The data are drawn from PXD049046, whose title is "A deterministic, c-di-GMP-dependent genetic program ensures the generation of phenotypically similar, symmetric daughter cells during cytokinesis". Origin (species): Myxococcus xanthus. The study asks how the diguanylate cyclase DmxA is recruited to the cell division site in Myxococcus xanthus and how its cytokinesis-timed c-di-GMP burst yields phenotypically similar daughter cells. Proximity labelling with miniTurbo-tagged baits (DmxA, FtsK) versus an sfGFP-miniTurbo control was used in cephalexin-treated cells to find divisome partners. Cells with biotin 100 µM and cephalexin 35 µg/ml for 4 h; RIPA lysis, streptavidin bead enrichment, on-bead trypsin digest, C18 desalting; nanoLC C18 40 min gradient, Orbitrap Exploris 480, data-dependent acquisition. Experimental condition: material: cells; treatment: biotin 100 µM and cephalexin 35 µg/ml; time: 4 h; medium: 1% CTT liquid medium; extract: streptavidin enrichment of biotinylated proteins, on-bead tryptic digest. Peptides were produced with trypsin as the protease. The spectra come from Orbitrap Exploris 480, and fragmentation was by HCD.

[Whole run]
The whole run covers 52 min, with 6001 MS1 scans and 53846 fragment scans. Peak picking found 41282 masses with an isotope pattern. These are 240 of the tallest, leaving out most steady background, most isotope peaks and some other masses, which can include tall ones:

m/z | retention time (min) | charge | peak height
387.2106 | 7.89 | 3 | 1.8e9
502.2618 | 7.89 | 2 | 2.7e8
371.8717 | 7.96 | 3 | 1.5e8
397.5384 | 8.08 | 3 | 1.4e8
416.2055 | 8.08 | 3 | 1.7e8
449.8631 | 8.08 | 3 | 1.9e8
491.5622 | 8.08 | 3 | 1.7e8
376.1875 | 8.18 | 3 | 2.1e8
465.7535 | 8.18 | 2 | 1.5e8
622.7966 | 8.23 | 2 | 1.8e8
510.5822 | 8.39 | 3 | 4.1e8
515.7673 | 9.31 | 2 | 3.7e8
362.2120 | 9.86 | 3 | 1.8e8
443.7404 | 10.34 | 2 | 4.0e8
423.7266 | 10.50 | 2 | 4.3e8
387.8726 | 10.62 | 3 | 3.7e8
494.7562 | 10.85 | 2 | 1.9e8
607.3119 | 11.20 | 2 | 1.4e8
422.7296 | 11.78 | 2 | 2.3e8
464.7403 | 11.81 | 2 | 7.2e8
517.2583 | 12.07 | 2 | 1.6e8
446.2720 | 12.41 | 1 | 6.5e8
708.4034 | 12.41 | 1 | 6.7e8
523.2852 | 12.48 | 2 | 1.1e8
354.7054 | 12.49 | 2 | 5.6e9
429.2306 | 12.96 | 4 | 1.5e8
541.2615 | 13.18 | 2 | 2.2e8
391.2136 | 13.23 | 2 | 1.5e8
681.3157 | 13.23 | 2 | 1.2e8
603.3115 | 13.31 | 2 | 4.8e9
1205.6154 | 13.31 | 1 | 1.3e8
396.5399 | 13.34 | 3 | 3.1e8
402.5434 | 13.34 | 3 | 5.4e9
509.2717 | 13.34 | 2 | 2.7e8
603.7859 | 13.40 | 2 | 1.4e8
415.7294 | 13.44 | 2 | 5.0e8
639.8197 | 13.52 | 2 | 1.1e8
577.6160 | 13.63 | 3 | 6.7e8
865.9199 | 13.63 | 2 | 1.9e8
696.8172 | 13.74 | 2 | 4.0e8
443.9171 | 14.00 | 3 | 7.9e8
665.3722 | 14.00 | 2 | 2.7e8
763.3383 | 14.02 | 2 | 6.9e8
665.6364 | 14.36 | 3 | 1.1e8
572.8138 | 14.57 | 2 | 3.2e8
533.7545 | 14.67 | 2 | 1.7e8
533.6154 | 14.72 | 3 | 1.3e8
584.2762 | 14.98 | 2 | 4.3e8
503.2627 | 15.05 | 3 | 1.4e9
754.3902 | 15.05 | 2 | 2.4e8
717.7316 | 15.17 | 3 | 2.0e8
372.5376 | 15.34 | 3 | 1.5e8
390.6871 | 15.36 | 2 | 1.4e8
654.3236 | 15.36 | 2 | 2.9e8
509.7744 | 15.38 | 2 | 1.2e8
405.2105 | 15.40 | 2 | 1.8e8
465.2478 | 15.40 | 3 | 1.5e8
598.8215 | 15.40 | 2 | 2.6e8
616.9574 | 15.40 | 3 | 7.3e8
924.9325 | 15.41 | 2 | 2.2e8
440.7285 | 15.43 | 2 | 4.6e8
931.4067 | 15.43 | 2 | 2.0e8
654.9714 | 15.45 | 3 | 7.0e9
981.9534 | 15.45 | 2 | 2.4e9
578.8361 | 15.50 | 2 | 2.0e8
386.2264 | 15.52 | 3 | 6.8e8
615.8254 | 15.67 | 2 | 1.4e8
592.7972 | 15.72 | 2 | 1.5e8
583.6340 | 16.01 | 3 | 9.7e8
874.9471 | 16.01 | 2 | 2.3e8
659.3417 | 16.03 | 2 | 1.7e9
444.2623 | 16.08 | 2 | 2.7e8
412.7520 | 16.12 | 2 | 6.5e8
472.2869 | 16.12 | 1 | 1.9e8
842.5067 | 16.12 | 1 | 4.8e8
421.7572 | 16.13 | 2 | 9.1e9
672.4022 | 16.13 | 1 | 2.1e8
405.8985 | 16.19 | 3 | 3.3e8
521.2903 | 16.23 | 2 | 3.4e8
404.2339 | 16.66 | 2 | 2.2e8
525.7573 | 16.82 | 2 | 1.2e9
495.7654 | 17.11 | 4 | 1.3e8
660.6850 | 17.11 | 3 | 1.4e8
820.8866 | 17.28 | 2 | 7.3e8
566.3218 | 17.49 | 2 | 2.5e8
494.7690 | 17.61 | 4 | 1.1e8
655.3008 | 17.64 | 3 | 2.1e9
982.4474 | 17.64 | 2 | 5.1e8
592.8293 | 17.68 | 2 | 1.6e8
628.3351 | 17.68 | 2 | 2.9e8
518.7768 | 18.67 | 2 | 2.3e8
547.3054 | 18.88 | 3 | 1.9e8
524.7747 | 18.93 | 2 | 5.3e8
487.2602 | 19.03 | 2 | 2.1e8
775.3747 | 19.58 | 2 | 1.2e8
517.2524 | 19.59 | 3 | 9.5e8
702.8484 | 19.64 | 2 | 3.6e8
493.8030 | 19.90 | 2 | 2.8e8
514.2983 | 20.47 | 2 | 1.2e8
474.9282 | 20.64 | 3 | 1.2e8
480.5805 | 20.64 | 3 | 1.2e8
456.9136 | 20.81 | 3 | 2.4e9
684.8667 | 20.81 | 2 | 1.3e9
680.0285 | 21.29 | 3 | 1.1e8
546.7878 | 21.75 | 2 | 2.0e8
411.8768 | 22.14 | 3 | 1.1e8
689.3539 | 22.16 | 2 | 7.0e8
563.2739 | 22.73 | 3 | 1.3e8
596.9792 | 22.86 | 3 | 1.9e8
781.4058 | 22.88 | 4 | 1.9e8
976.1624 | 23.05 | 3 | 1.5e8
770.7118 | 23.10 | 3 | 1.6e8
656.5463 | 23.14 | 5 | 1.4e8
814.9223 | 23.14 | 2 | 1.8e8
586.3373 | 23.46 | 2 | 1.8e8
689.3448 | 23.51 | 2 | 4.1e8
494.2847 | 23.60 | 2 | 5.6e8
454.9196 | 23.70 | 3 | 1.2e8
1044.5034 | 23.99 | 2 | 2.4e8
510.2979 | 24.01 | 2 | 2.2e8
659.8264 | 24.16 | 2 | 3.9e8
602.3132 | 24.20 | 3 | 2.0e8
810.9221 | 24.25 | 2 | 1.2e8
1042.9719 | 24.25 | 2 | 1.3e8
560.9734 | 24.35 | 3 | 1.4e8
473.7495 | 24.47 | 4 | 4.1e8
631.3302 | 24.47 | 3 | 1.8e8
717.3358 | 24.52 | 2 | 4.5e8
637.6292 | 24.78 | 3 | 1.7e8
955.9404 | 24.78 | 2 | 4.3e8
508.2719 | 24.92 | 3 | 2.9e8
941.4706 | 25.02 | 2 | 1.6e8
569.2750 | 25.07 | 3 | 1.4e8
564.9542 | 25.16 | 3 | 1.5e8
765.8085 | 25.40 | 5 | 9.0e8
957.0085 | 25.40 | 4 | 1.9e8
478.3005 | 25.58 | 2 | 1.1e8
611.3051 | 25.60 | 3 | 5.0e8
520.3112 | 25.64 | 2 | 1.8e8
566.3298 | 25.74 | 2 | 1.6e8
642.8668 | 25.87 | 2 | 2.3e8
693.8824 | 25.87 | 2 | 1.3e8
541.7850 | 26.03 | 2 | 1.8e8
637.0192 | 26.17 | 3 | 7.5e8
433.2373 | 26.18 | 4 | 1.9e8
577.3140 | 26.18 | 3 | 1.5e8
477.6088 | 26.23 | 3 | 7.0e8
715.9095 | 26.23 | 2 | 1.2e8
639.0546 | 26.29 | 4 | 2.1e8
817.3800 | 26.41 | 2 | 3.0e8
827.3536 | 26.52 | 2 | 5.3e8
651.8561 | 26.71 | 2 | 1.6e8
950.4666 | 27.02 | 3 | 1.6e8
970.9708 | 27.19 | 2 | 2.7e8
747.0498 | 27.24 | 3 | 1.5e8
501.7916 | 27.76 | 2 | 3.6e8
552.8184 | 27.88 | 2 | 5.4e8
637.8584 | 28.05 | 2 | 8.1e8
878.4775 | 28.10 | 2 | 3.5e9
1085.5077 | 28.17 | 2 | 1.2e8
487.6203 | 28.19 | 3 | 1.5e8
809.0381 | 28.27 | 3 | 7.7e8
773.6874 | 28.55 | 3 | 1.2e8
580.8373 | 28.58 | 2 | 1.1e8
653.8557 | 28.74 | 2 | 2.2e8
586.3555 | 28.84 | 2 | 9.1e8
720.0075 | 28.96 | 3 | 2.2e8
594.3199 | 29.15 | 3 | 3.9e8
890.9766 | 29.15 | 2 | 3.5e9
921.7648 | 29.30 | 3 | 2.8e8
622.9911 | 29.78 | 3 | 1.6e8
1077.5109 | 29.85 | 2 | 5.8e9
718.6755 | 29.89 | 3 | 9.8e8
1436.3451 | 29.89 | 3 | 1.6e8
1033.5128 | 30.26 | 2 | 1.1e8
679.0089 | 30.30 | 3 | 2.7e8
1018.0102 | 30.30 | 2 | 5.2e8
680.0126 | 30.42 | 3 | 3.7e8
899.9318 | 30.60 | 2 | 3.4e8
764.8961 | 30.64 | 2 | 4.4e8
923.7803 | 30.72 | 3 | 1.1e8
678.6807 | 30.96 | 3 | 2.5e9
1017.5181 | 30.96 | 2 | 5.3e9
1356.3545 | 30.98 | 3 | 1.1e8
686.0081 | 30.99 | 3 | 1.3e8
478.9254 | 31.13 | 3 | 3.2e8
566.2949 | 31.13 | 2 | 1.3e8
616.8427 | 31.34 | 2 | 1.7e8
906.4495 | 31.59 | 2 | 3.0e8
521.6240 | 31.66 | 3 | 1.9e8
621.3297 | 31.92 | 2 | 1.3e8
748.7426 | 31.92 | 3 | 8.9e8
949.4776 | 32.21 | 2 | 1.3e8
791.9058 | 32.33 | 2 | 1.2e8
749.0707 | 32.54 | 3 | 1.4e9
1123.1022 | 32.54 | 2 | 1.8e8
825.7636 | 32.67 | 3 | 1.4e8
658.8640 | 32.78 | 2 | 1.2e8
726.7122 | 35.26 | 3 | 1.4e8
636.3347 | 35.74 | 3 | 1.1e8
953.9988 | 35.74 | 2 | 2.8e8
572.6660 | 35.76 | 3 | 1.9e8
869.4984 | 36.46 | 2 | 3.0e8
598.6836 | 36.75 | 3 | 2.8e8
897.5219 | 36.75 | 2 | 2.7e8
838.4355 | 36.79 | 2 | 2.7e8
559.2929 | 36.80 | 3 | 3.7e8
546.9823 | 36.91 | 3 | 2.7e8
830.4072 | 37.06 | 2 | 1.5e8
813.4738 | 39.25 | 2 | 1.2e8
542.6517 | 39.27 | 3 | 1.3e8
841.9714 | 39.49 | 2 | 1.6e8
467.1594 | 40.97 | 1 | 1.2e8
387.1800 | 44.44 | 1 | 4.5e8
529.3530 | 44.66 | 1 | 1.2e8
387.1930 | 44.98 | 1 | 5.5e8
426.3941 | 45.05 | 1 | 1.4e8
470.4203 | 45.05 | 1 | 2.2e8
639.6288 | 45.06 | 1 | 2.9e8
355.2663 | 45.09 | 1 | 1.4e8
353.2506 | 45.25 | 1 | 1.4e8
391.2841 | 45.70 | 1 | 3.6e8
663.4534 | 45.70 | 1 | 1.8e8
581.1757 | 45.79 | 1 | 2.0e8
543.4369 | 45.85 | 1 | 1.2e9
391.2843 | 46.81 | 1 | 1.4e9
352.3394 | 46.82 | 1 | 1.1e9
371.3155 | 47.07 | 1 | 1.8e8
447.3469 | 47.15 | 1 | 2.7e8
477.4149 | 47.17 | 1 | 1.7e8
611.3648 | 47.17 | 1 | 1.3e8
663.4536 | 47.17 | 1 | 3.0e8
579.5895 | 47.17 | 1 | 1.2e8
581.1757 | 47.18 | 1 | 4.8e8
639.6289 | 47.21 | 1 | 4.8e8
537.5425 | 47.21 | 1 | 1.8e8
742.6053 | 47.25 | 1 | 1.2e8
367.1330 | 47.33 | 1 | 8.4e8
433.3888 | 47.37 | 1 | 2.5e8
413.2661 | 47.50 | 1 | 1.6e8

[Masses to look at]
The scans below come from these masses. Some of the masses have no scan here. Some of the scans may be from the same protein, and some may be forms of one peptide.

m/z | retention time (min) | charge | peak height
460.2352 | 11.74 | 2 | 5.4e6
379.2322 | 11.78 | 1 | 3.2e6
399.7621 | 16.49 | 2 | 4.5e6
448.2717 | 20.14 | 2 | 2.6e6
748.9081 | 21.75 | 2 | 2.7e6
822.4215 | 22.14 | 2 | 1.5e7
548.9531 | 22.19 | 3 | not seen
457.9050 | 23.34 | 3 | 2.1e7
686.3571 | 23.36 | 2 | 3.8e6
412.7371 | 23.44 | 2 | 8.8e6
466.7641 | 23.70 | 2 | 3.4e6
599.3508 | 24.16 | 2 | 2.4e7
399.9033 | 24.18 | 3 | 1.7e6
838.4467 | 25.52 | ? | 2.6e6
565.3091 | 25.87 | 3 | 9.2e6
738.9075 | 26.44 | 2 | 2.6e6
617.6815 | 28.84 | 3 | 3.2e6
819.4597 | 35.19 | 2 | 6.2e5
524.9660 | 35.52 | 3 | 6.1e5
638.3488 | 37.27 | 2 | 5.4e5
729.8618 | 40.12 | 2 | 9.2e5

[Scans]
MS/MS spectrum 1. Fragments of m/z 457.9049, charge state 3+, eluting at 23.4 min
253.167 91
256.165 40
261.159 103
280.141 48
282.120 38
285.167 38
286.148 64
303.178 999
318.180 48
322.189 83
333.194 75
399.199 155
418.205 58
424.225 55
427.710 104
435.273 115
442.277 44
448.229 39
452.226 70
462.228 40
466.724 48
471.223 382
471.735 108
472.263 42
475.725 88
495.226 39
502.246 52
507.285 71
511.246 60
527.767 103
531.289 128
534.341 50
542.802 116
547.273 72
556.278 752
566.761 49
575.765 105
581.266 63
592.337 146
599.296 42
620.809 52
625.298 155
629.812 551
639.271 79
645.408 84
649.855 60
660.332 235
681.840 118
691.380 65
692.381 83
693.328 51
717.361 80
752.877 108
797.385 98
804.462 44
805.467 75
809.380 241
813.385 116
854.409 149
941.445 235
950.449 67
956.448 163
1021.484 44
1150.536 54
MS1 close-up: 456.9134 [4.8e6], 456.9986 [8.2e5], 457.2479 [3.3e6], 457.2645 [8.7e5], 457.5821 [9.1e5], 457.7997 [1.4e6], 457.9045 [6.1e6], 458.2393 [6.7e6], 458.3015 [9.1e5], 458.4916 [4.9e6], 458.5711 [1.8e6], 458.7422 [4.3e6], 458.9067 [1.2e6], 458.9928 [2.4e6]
Interpreted peaks: 303.178 -> y2 +QR, 418.205 -> y3 +D, 531.289 -> y4 +L, 660.332 -> y5 +E, 797.385 -> y6 +H, 399.199 -> y6++, 854.409 -> y7 +G, 427.710 -> y7++, 941.445 -> y8 +S, 471.223 -> y8++, 527.767 -> y9++ +L, 556.278 -> y10++ +G, 629.812 -> y11++ +F, 261.159 -> b2 +IF, 318.180 -> b3 +G, 599.296 -> b11++, 285.167 -> y2-H2O, 286.148 -> y2-NH3, 547.273 -> y10-H2O++, 620.809 -> y11-H2O++, 452.226 -> precursor-NH3+++, 282.120 -> internal SGH
Top candidate: IFGLSGHELDQR
Reliability: secure, 99%

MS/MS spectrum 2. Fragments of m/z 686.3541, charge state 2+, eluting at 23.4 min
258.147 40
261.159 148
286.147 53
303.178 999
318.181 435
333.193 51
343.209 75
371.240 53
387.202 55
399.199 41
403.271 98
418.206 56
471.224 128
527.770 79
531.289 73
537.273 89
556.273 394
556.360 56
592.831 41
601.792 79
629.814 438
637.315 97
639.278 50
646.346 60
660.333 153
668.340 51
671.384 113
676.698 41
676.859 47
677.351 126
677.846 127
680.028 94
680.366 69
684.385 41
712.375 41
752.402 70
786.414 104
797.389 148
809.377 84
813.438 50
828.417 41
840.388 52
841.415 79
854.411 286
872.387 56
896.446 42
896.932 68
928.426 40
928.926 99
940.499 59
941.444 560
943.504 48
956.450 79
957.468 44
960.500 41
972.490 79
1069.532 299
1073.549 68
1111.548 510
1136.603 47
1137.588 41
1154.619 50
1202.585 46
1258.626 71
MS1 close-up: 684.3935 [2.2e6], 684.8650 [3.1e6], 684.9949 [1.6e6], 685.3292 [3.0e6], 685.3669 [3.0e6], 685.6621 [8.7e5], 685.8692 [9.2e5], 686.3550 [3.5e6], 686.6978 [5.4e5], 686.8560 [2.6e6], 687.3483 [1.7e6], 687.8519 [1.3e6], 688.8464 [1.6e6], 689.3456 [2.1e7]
The same neutral mass as scan 1, at another charge and at about the same time. Shared peaks include that scan's y6, y6++, y7, y8, y8++, y9++, y10++ and y11++.
Interpreted peaks: 303.178 -> y2 +QR, 418.206 -> y3 +D, 531.289 -> y4 +L, 660.333 -> y5 +E, 797.389 -> y6 +H, 399.199 -> y6++, 854.411 -> y7 +G, 941.444 -> y8 +S, 471.224 -> y8++, 527.770 -> y9++ +L, 1111.548 -> y10 +G, 556.273 -> y10++, 1258.626 -> y11 +F, 629.814 -> y11++, 261.159 -> b2 +IF, 318.181 -> b3 +G, 712.375 -> b7, 841.415 -> b8 +E, 1069.532 -> b10 +LD, 286.147 -> y2-NH3, 684.385 -> a7, 677.351 -> precursor-H2O++, 677.846 -> precursor-NH3++, 258.147 -> internal GLS
Top candidate: IFGLSGHELDQR
Reliability: secure, 99%

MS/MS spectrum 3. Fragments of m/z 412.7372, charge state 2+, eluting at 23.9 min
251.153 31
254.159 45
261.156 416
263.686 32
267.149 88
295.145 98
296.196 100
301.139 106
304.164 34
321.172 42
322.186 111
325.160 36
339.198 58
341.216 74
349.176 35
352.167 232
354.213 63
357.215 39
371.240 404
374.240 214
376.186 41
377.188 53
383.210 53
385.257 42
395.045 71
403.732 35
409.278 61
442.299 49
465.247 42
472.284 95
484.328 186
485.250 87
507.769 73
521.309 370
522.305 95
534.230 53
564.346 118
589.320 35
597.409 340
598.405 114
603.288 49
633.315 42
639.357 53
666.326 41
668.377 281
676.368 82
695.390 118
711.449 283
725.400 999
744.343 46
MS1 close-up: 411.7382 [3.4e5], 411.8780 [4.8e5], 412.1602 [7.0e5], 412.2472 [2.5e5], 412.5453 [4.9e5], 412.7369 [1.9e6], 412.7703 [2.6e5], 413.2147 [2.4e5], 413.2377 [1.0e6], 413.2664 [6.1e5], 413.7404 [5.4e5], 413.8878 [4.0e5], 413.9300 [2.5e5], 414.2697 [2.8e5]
Interpreted peaks: 261.156 -> y2 +NK, 374.240 -> y3 +L, 521.309 -> y4 +F, 668.377 -> y5 +F, 725.400 -> y6 +G, 304.164 -> b3 +VGF, 357.215 -> y3-NH3, 403.732 -> precursor-H2O++, 352.167 -> internal GFF, 465.247 -> internal GFFL
Top candidate: VGFFLNK
Reliability: secure, 99%
Probably mixed in: INLLPVR/2 at m/z 412.77, with 341.216 -> b3, 371.240 -> y3, 484.328 -> y4, 597.409 -> y5, 711.449 -> y6

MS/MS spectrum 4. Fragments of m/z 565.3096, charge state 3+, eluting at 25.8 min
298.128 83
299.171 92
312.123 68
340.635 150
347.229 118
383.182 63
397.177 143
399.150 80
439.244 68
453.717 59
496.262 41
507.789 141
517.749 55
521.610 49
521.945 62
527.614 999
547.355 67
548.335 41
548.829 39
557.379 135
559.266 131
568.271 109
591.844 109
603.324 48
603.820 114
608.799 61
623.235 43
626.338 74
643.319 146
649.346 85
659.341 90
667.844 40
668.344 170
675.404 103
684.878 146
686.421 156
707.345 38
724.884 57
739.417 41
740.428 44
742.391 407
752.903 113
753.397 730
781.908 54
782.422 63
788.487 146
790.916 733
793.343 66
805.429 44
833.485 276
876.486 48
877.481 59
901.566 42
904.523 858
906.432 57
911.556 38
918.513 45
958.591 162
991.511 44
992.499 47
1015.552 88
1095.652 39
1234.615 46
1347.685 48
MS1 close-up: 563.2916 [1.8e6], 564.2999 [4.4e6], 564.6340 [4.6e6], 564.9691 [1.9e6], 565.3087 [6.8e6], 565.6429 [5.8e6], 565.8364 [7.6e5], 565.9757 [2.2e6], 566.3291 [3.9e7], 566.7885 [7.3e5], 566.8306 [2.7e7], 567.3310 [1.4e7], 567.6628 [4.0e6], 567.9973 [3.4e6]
Interpreted peaks: 347.229 -> y3 +ISK, 675.404 -> y6 +QTV, 788.487 -> y7 +L, 901.566 -> y8 +L, 958.591 -> y9 +G, 1095.652 -> y10 +H, 548.335 -> y10++, 591.844 -> y11++ +S, 684.878 -> y13++ +AD, 742.391 -> y14++ +D, 790.916 -> y15++ +P, 527.614 -> y15+++, 793.343 -> b8, 397.177 -> b8++, 906.432 -> b9 +L, 453.717 -> b9++, 1347.685 -> b13, 781.908 -> y15-H2O++, 399.150 -> internal PDAD
Top candidate: IPDADSHGLLQTVISK
Reliability: secure, 99%

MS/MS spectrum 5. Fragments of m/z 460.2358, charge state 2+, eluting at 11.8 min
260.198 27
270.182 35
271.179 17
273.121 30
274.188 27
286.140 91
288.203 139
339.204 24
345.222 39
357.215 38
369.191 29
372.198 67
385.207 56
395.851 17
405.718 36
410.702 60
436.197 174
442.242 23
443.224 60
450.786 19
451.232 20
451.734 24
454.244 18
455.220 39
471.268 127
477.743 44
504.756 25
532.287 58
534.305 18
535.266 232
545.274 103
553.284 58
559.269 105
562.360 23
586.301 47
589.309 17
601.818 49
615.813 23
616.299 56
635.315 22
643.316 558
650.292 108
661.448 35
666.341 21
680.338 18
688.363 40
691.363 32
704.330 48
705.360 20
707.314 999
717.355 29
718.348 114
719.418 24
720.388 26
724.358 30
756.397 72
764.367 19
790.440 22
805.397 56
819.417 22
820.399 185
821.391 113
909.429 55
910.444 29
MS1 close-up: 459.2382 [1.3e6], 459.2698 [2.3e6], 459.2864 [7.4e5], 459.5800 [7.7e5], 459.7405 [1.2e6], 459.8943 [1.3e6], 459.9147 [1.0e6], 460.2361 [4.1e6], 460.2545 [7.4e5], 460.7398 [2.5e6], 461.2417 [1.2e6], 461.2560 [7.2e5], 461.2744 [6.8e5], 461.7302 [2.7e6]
Interpreted peaks: 436.197 -> y4, 535.266 -> y5 +V, 650.292 -> y6 +D, 707.314 -> y7 +G, 820.399 -> y8 +L, 410.702 -> y8++, 270.182 -> b3 +VLG, 385.207 -> b4 +D, 372.198 -> y4-CH4SO, 471.268 -> y5-CH4SO, 643.316 -> y7-CH4SO, 756.397 -> y8-CH4SO, 357.215 -> a4, 451.232 -> precursor-H2O++, 286.140 -> internal LGD
Top candidate: VLGDVGM(ox)GR
Reliability: secure, 99%

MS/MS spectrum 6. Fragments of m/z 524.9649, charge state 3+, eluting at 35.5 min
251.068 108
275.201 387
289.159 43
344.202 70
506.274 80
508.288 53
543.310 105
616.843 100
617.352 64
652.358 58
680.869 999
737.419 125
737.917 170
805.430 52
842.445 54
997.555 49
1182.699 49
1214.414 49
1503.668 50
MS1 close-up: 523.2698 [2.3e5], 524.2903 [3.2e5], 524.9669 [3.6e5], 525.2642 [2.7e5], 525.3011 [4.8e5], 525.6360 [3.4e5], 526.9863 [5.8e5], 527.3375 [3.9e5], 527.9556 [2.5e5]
Interpreted peaks: 289.159 -> y3 +GGR, 344.202 -> y6++ +RLE, 543.310 -> y10++, 616.843 -> y11++ +F, 652.358 -> y12++ +A, 680.869 -> y13++ +G, 737.419 -> y14++ +L, 997.555 -> y9-NH3, 737.917 -> y14++ isotope
Top candidate: VLGAFALVDRLEGGR
Reliability: secure, 99%

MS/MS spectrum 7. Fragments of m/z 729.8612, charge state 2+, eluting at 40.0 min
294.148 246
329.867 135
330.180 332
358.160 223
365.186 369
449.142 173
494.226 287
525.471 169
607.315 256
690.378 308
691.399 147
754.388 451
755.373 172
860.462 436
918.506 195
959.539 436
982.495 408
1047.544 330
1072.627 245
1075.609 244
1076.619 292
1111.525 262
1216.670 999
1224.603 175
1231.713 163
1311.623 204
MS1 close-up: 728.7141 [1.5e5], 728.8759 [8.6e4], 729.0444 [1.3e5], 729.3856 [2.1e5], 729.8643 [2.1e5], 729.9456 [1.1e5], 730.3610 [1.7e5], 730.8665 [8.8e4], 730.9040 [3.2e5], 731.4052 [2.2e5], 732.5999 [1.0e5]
Interpreted peaks: 294.148 -> y2 +M(ox)K, 365.186 -> y3 +A, 494.226 -> y4 +E, 607.315 -> y5 +L, 754.388 -> y6 +F, 982.495 -> y8 +DL, 1111.525 -> y9 +E, 1224.603 -> y10 +L, 690.378 -> y6-CH4SO, 330.180 -> b3-H2O, 358.160 -> internal LED
Top candidate: FSLEDLFLEAM(ox)K
Reliability: secure, 99%

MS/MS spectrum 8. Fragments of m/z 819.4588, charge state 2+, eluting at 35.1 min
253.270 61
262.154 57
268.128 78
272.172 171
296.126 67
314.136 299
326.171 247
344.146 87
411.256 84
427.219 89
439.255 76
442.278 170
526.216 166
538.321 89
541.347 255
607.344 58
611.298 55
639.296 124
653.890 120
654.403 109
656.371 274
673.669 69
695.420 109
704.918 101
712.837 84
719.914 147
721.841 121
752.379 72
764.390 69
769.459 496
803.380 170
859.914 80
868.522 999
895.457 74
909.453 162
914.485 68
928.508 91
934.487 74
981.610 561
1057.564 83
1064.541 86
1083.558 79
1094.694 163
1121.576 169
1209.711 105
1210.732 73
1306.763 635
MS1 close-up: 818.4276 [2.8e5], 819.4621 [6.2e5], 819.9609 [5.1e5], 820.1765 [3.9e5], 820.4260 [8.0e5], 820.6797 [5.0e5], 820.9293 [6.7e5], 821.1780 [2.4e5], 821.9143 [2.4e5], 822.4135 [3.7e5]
Interpreted peaks: 272.172 -> y2 +PR, 442.278 -> y4 +GL, 541.347 -> y5 +V, 656.371 -> y6 +D, 769.459 -> y7 +L, 868.522 -> y8 +V, 981.610 -> y9 +I, 1094.694 -> y10 +L, 1209.711 -> y11 +D, 1306.763 -> y12 +P, 653.890 -> y12++, 314.136 -> b3-H2O, 526.216 -> b5-H2O, 639.296 -> b6-H2O, 752.379 -> b7-H2O, 326.171 -> internal PDL, 427.219 -> internal TPDL, 439.255 -> internal PDLI, 538.321 -> internal PDLIV
Top candidate: ETTPDLIVLDVGLPR
Reliability: secure, 99%

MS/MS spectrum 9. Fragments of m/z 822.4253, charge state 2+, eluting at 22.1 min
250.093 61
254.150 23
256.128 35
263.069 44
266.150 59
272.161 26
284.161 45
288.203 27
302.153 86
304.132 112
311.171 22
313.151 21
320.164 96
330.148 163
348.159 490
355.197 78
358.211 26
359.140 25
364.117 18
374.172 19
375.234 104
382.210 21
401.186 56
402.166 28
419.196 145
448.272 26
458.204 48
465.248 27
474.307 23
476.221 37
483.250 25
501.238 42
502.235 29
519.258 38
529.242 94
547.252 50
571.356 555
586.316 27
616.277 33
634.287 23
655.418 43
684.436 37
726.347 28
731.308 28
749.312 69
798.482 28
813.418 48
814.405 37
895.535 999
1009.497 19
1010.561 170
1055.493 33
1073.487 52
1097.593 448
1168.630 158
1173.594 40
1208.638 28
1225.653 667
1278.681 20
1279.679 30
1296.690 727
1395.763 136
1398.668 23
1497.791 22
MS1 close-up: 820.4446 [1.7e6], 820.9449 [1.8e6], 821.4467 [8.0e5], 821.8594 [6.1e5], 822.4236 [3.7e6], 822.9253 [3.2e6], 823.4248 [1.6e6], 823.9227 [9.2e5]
Interpreted peaks: 288.203 -> y2 +IR, 375.234 -> y3 +S, 474.307 -> y4 +V, 571.356 -> y5 +P, 684.436 -> y6 +L, 798.482 -> y7 +N, 895.535 -> y8 +P, 448.272 -> y8++, 1010.561 -> y9 +D, 1097.593 -> y10 +S, 1168.630 -> y11 +A, 1225.653 -> y12 +G, 1296.690 -> y13 +A, 1395.763 -> y14 +V, 348.159 -> b3 +M(ox)TV, 419.196 -> b4 +A, 476.221 -> b5 +G, 547.252 -> b6 +A, 634.287 -> b7 +S, 749.312 -> b8 +D, 1073.487 -> b11 +PNL, 358.211 -> y3-NH3, 1278.681 -> y13-H2O, 284.161 -> b3-CH4SO, 330.148 -> b3-H2O, 355.197 -> b4-CH4SO, 401.186 -> b4-H2O, 458.204 -> b5-H2O, 529.242 -> b6-H2O, 616.277 -> b7-H2O, 731.308 -> b8-H2O, 1009.497 -> b11-CH4SO, 320.164 -> a3, 519.258 -> a6, 813.418 -> precursor-H2O++, 254.150 -> internal TVA-H2O, 272.161 -> internal TVA, 1279.679 -> y13-H2O isotope
Top candidate: M(ox)TVAGASDPNLPVSIR
Reliability: secure, 99%

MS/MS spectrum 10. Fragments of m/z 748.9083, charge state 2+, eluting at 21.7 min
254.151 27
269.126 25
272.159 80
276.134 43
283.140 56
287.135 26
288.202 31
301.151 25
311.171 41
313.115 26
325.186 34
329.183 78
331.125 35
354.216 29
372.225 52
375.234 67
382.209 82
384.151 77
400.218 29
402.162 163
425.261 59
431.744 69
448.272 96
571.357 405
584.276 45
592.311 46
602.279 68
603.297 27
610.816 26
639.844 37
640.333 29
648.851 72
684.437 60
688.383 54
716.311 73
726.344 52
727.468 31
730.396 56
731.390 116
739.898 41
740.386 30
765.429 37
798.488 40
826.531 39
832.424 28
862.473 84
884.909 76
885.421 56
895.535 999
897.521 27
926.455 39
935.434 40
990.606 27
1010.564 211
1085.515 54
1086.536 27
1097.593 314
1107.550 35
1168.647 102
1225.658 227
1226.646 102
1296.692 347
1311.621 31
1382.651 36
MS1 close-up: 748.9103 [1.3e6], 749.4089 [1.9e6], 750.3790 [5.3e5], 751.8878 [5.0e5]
Compared with scan 9, the neutral mass is about 147.03 Da lighter. The peaks in common include scan 9's y7, y8, y8++, y9, y10, y11, y12 and y13. Shifted by that mass: scan 9's b4 to 272.159 (b3 here), b5 to 329.183 (b4 here), b6 to 400.218 (b5 here), b8 to 602.279 (b7 here), b11 to 926.455 (b10 here).
Interpreted peaks: 288.202 -> y2 +IR, 375.234 -> y3 +S, 571.357 -> y5 +PV, 684.437 -> y6 +L, 798.488 -> y7 +N, 895.535 -> y8 +P, 448.272 -> y8++, 1010.564 -> y9 +D, 1097.593 -> y10 +S, 1168.647 -> y11 +A, 1225.658 -> y12 +G, 1296.692 -> y13 +A, 648.851 -> y13++, 272.159 -> b3 +TVA, 329.183 -> b4 +G, 400.218 -> b5 +A, 602.279 -> b7 +SD, 926.455 -> b10 +PNL, 639.844 -> y13-H2O++, 640.333 -> y13-NH3++, 254.151 -> b3-H2O, 311.171 -> b4-H2O, 382.209 -> b5-H2O, 584.276 -> b7-H2O, 372.225 -> a5, 739.898 -> precursor-H2O++, 740.386 -> precursor-NH3++, 287.135 -> internal AGAS, 325.186 -> internal PNL, 331.125 -> internal GASD
Top candidate: TVAGASDPNLPVSIR
Reliability: secure, 99%

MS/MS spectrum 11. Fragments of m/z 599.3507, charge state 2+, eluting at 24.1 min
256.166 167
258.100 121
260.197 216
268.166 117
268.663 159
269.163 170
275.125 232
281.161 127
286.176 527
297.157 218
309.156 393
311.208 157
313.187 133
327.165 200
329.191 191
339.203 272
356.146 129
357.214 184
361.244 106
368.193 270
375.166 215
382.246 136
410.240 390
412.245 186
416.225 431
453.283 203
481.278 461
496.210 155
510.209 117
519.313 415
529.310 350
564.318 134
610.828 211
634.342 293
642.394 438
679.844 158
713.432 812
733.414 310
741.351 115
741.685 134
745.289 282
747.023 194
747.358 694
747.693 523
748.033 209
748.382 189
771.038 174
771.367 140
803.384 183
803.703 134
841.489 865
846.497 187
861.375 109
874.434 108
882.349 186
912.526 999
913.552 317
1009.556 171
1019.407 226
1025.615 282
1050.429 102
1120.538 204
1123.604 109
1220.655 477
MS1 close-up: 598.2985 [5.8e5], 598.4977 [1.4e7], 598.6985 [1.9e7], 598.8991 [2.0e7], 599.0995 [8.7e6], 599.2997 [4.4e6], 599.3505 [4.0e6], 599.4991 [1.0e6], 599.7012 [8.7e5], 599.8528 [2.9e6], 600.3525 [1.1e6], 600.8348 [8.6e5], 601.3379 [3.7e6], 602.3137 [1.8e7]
Interpreted peaks: 329.191 -> y3 +GPR, 416.225 -> y4 +S, 529.310 -> y5 +I, 642.394 -> y6 +L, 713.432 -> y7 +A, 841.489 -> y8 +Q, 912.526 -> y9 +A, 1025.615 -> y10 +L, 286.176 -> b3 +TAL, 357.214 -> b4 +A, 313.187 -> y6-NH3++, 412.245 -> y8-H2O++, 268.166 -> b3-H2O, 339.203 -> b4-H2O, 256.166 -> internal ALA
Top candidate: TALAQALISGPR
Reliability: secure, 99%

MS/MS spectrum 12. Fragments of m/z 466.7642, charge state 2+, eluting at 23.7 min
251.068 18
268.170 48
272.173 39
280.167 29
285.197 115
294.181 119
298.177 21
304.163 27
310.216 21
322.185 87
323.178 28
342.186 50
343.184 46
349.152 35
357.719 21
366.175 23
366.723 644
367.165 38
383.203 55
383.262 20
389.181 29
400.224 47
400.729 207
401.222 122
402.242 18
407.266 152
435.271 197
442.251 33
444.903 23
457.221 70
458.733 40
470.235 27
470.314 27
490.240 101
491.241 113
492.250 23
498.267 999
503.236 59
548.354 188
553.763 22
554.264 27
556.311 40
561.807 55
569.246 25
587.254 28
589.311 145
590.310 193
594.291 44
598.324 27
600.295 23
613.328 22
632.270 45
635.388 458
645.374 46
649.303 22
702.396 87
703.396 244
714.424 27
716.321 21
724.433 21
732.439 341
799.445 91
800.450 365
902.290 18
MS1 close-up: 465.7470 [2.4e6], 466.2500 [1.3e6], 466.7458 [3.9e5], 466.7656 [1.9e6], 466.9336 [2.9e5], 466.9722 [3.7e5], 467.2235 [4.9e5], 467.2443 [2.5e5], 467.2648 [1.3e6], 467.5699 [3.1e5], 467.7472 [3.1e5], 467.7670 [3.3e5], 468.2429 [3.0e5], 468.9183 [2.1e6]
Interpreted peaks: 322.185 -> y2 +FR, 435.271 -> y3 +L, 548.354 -> y4 +L, 635.388 -> y5 +S, 732.439 -> y6 +P, 366.723 -> y6++, 402.242 -> y7++ +A, 714.424 -> y6-H2O, 357.719 -> y6-H2O++, 280.167 -> internal PSL-H2O, 298.177 -> internal PSL
Top candidate: EAPSLLFR
Reliability: secure, 99%
Probably mixed in: MPLVWER/2 at m/z 465.75, with 304.163 -> y2, 342.186 -> b3, 490.240 -> y3, 589.311 -> y4, 702.396 -> y5, 799.445 -> y6

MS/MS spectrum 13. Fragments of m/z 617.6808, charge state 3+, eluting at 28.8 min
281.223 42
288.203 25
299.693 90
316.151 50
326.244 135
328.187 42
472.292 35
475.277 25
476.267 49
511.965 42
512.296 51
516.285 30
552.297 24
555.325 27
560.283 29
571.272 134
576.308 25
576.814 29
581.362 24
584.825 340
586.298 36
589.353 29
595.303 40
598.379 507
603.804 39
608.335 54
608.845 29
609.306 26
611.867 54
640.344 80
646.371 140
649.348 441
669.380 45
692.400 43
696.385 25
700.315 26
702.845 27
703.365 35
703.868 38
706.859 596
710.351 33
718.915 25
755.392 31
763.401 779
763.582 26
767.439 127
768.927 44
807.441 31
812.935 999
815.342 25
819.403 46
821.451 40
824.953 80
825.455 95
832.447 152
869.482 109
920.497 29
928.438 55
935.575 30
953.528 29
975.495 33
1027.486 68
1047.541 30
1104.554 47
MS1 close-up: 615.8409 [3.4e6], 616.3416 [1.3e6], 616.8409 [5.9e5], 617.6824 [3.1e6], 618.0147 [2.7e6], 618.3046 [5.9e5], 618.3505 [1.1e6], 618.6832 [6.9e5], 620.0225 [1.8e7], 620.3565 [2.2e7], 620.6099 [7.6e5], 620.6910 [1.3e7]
Interpreted peaks: 598.379 -> y5, 299.693 -> y5++, 584.825 -> y11++, 649.348 -> y12++ +E, 706.859 -> y13++ +D, 763.401 -> y14++ +L, 812.935 -> y15++ +V, 869.482 -> y16++ +L, 326.244 -> b3 +LLV, 696.385 -> y6-NH3, 576.308 -> y11-NH3++, 640.344 -> y12-H2O++, 328.187 -> internal VLD, 571.272 -> internal PTSGLD, 576.814 -> y11-NH3++ isotope
Top candidate: LLVLDEPTSGLDPLGRR
Reliability: probable, 90%

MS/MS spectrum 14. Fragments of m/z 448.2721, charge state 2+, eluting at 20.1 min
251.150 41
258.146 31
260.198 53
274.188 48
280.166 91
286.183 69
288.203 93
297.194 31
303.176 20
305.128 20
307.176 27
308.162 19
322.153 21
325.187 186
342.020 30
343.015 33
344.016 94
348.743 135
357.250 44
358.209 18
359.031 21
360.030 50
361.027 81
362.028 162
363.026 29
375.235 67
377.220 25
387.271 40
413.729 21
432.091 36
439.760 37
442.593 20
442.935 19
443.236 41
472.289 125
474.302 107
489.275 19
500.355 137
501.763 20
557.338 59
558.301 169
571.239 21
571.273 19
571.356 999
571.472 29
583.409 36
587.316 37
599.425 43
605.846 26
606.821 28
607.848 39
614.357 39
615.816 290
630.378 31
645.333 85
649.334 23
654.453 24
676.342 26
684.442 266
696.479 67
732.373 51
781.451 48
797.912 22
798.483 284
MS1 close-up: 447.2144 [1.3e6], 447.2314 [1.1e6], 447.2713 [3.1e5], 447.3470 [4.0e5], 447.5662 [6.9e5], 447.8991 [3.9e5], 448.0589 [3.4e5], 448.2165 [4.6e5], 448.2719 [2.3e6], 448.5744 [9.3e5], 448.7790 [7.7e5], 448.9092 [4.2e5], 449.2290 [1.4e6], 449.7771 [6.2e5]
Relative to scan 10, this peptide measures about 601.27 Da lighter. The peaks in common include scan 10's y2, y3, y5, y6 and y7. Moved by the same mass: scan 10's b10 to 325.187 (b3 here).
Interpreted peaks: 288.203 -> y2 +IR, 375.235 -> y3 +S, 474.302 -> y4 +V, 571.356 -> y5 +P, 286.183 -> y5++, 684.442 -> y6 +L, 798.483 -> y7 +N, 325.187 -> b3 +PNL, 358.209 -> y3-NH3, 781.451 -> y7-NH3, 307.176 -> b3-H2O, 308.162 -> b3-NH3, 297.194 -> a3, 439.760 -> precursor-NH3++
Top candidate: PNLPVSIR
Reliability: secure, 99%

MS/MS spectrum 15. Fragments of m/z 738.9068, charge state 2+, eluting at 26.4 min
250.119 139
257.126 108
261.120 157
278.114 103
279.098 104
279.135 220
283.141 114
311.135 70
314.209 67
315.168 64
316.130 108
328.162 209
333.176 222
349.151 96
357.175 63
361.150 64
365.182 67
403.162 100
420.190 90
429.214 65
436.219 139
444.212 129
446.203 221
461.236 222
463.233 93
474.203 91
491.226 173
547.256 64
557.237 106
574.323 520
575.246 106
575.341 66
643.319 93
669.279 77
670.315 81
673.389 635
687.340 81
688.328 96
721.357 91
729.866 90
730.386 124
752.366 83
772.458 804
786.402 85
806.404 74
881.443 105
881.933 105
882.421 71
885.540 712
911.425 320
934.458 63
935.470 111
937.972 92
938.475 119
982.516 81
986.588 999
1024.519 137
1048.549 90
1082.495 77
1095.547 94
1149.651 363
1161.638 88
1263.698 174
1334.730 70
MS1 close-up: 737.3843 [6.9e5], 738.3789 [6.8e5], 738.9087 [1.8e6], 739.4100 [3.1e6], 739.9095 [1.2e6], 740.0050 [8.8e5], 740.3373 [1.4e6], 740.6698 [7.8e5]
Interpreted peaks: 333.176 -> y3 +DAK, 461.236 -> y4 +Q, 574.323 -> y5 +L, 673.389 -> y6 +V, 772.458 -> y7 +V, 885.540 -> y8 +L, 986.588 -> y9 +T, 1149.651 -> y10 +Y, 1263.698 -> y11 +N, 1334.730 -> y12 +A, 328.162 -> b4, 491.226 -> b5 +Y, 315.168 -> y3-H2O, 444.212 -> y4-NH3, 311.135 -> b4-NH3, 474.203 -> b5-NH3, 575.246 -> b6-NH3, 687.340 -> b7-H2O, 688.328 -> b7-NH3, 463.233 -> a5, 730.386 -> precursor-NH3++, 250.119 -> internal NY-CO, 257.126 -> internal AAN, 278.114 -> internal NY, 314.209 -> internal TLV, 349.151 -> internal ANY, 357.175 -> internal LQD, 420.190 -> internal AANY
Top candidate: AAANYTLVVLQDAK
Reliability: secure, 99%

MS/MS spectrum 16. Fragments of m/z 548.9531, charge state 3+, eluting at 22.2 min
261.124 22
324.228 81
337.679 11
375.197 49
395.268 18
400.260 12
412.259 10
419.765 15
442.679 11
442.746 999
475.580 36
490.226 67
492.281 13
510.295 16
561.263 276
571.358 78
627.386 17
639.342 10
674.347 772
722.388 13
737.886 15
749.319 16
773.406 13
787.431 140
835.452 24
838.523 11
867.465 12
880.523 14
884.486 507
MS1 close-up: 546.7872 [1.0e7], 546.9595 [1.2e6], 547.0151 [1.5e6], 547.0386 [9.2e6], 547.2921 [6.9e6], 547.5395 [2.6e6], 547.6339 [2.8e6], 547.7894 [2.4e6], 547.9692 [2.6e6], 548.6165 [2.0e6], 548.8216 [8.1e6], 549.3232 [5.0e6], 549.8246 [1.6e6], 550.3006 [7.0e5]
Interpreted peaks: 571.358 -> y5, 749.319 -> b8
Top candidate: M(ox)TVAGASDPNLPVSIR as its M+1 isotope
Reliability: uncertain, 40%

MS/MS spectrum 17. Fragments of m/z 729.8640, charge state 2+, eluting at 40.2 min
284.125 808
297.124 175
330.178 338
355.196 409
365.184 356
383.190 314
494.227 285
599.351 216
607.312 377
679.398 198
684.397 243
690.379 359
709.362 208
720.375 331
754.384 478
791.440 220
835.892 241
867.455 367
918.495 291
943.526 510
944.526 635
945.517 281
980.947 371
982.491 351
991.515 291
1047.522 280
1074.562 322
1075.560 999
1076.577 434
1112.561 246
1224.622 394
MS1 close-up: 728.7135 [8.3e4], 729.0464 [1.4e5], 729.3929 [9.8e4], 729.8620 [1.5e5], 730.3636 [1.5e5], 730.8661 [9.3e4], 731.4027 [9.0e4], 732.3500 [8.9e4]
The same precursor as scan 7 and at about the same time. Shared peaks include that scan's y3, y4, y5, y6, y8 and y10.
Interpreted peaks: 365.184 -> y3 +AM(ox)K, 494.227 -> y4 +E, 607.312 -> y5 +L, 754.384 -> y6 +F, 867.455 -> y7 +L, 982.491 -> y8 +D, 1224.622 -> y10 +LE, 690.379 -> y6-CH4SO, 918.495 -> y8-CH4SO, 330.178 -> b3-H2O
Top candidate: FSLEDLFLEAM(ox)K
Reliability: secure, 99%

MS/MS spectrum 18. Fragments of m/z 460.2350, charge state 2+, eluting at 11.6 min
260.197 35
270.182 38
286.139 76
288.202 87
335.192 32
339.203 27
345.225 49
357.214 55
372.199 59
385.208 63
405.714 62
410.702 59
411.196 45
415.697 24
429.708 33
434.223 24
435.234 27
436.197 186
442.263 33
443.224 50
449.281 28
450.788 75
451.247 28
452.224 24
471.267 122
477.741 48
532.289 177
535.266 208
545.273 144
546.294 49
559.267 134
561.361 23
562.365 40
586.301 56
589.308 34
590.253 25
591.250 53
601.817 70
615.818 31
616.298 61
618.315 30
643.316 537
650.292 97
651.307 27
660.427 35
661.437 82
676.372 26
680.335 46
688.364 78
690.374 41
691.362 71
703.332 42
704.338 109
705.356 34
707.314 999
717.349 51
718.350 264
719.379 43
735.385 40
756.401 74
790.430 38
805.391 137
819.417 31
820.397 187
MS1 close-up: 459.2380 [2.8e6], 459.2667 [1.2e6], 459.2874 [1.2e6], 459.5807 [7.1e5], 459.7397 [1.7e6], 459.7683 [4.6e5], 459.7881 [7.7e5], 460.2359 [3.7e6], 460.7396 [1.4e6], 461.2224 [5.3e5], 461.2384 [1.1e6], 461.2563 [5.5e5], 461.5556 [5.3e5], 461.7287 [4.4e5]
Same precursor as scan 5 and at about the same time. Recurring here: that scan's b3, b4, y4, y5, y6, y7, y8 and y8++.
Interpreted peaks: 436.197 -> y4, 535.266 -> y5 +V, 650.292 -> y6 +D, 707.314 -> y7 +G, 820.397 -> y8 +L, 410.702 -> y8++, 270.182 -> b3 +VLG, 385.208 -> b4 +D, 372.199 -> y4-CH4SO, 471.267 -> y5-CH4SO, 643.316 -> y7-CH4SO, 756.401 -> y8-CH4SO, 286.139 -> internal LGD
Top candidate: VLGDVGM(ox)GR
Reliability: secure, 98%
Probably mixed in: EKVILSTK/2 at m/z 459.29, with 335.192 -> y3, 357.214 -> b3, 561.361 -> y5, 660.427 -> y6

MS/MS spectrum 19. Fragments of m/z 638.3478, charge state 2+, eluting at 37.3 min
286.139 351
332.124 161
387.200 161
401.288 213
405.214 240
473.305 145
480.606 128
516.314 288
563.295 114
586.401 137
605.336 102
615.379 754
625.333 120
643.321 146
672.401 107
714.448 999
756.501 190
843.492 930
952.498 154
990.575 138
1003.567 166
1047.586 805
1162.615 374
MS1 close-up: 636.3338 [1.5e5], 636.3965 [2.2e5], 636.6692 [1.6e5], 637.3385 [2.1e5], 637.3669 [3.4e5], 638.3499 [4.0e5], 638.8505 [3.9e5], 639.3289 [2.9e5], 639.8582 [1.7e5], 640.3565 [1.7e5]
Interpreted peaks: 401.288 -> y3 +ILR, 516.314 -> y4 +D, 615.379 -> y5 +V, 714.448 -> y6 +V, 843.492 -> y7 +E, 990.575 -> y8 +F, 1047.586 -> y9 +G, 1162.615 -> y10 +D, 286.139 -> b3 +LDG, 643.321 -> b6-H2O
Top candidate: LDGFEVVDILR
Reliability: secure, 99%

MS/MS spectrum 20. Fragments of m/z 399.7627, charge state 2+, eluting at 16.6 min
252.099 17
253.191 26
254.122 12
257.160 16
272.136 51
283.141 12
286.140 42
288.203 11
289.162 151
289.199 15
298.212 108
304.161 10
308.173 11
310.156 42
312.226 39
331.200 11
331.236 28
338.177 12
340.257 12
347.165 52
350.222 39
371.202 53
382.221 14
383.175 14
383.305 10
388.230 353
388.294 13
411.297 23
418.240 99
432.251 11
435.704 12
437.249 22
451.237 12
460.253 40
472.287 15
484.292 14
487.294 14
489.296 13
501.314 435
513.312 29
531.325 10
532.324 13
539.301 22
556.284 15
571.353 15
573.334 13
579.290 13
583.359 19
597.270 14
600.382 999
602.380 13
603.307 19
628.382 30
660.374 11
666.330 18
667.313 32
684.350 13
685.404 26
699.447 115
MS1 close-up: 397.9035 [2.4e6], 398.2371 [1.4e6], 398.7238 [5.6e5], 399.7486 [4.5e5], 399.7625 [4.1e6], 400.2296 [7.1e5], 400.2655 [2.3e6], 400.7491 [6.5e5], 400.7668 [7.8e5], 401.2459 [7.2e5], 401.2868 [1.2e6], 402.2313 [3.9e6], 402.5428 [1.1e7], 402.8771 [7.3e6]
Interpreted peaks: 289.162 -> y3 +GGR, 388.230 -> y4 +V, 501.314 -> y5 +L, 600.382 -> y6 +V, 699.447 -> y7 +V, 298.212 -> b3 +VVV, 411.297 -> b4 +L, 272.136 -> y3-NH3, 371.202 -> y4-NH3, 484.292 -> y5-NH3, 583.359 -> y6-NH3, 312.226 -> internal VVL
Top candidate: VVVLVGGR
Reliability: secure, 99%

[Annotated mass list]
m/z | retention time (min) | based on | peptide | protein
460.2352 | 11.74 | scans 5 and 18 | VLGDVGM(ox)GR | pilH
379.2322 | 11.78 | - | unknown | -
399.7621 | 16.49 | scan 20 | VVVLVGGR | pilH
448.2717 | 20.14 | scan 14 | PNLPVSIR | pilH
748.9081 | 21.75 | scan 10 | TVAGASDPNLPVSIR | pilH
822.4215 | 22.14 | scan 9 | M(ox)TVAGASDPNLPVSIR | pilH
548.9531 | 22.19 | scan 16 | M(ox)TVAGASDPNLPVSIR as its M+1 isotope (only a guess) | pilH, if the peptide is right
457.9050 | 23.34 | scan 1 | IFGLSGHELDQR | pilH
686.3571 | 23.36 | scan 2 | IFGLSGHELDQR | pilH
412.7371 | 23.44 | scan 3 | VGFFLNK | pilH
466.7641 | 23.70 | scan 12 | EAPSLLFR | agmU
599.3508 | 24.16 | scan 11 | TALAQALISGPR | pilH
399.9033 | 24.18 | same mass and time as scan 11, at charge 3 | TALAQALISGPR | pilH
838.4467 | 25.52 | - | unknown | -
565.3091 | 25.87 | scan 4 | IPDADSHGLLQTVISK | pilH
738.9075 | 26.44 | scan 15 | AAANYTLVVLQDAK | agmU
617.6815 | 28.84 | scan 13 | LLVLDEPTSGLDPLGRR | pilH
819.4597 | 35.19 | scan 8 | ETTPDLIVLDVGLPR | histidine kinase (A0AAE6G6X7)
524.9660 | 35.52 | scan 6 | VLGAFALVDRLEGGR | pyrE
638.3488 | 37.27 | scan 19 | LDGFEVVDILR | histidine kinase (A0AAE6G6X7)
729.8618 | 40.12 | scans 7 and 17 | FSLEDLFLEAM(ox)K | pilH

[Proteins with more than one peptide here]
- Scans 1, 2, 3, 4, 5, 7, 9, 10, 11, 13, 14, 17, 18 and 20: 11 peptides of PilH (pilH, O30385). These scans cover residues 1-16, 24-30, 117-128, 132-140, 157-185, 218-225, 276-291 and 303-314 of its 326 residues. Scan 16 may belong here too.
- Scans 8 and 19: 2 peptides of histidine kinase (BHS09_36900, A0AAE6G6X7). These scans cover residues 755-780 of its 842 residues.
- Scans 12 and 15: 2 peptides of Hypothetical adventurous gliding motility protein U (agmU, Q846S4). These scans cover residues 121-128 and 524-537 of its 1219 residues.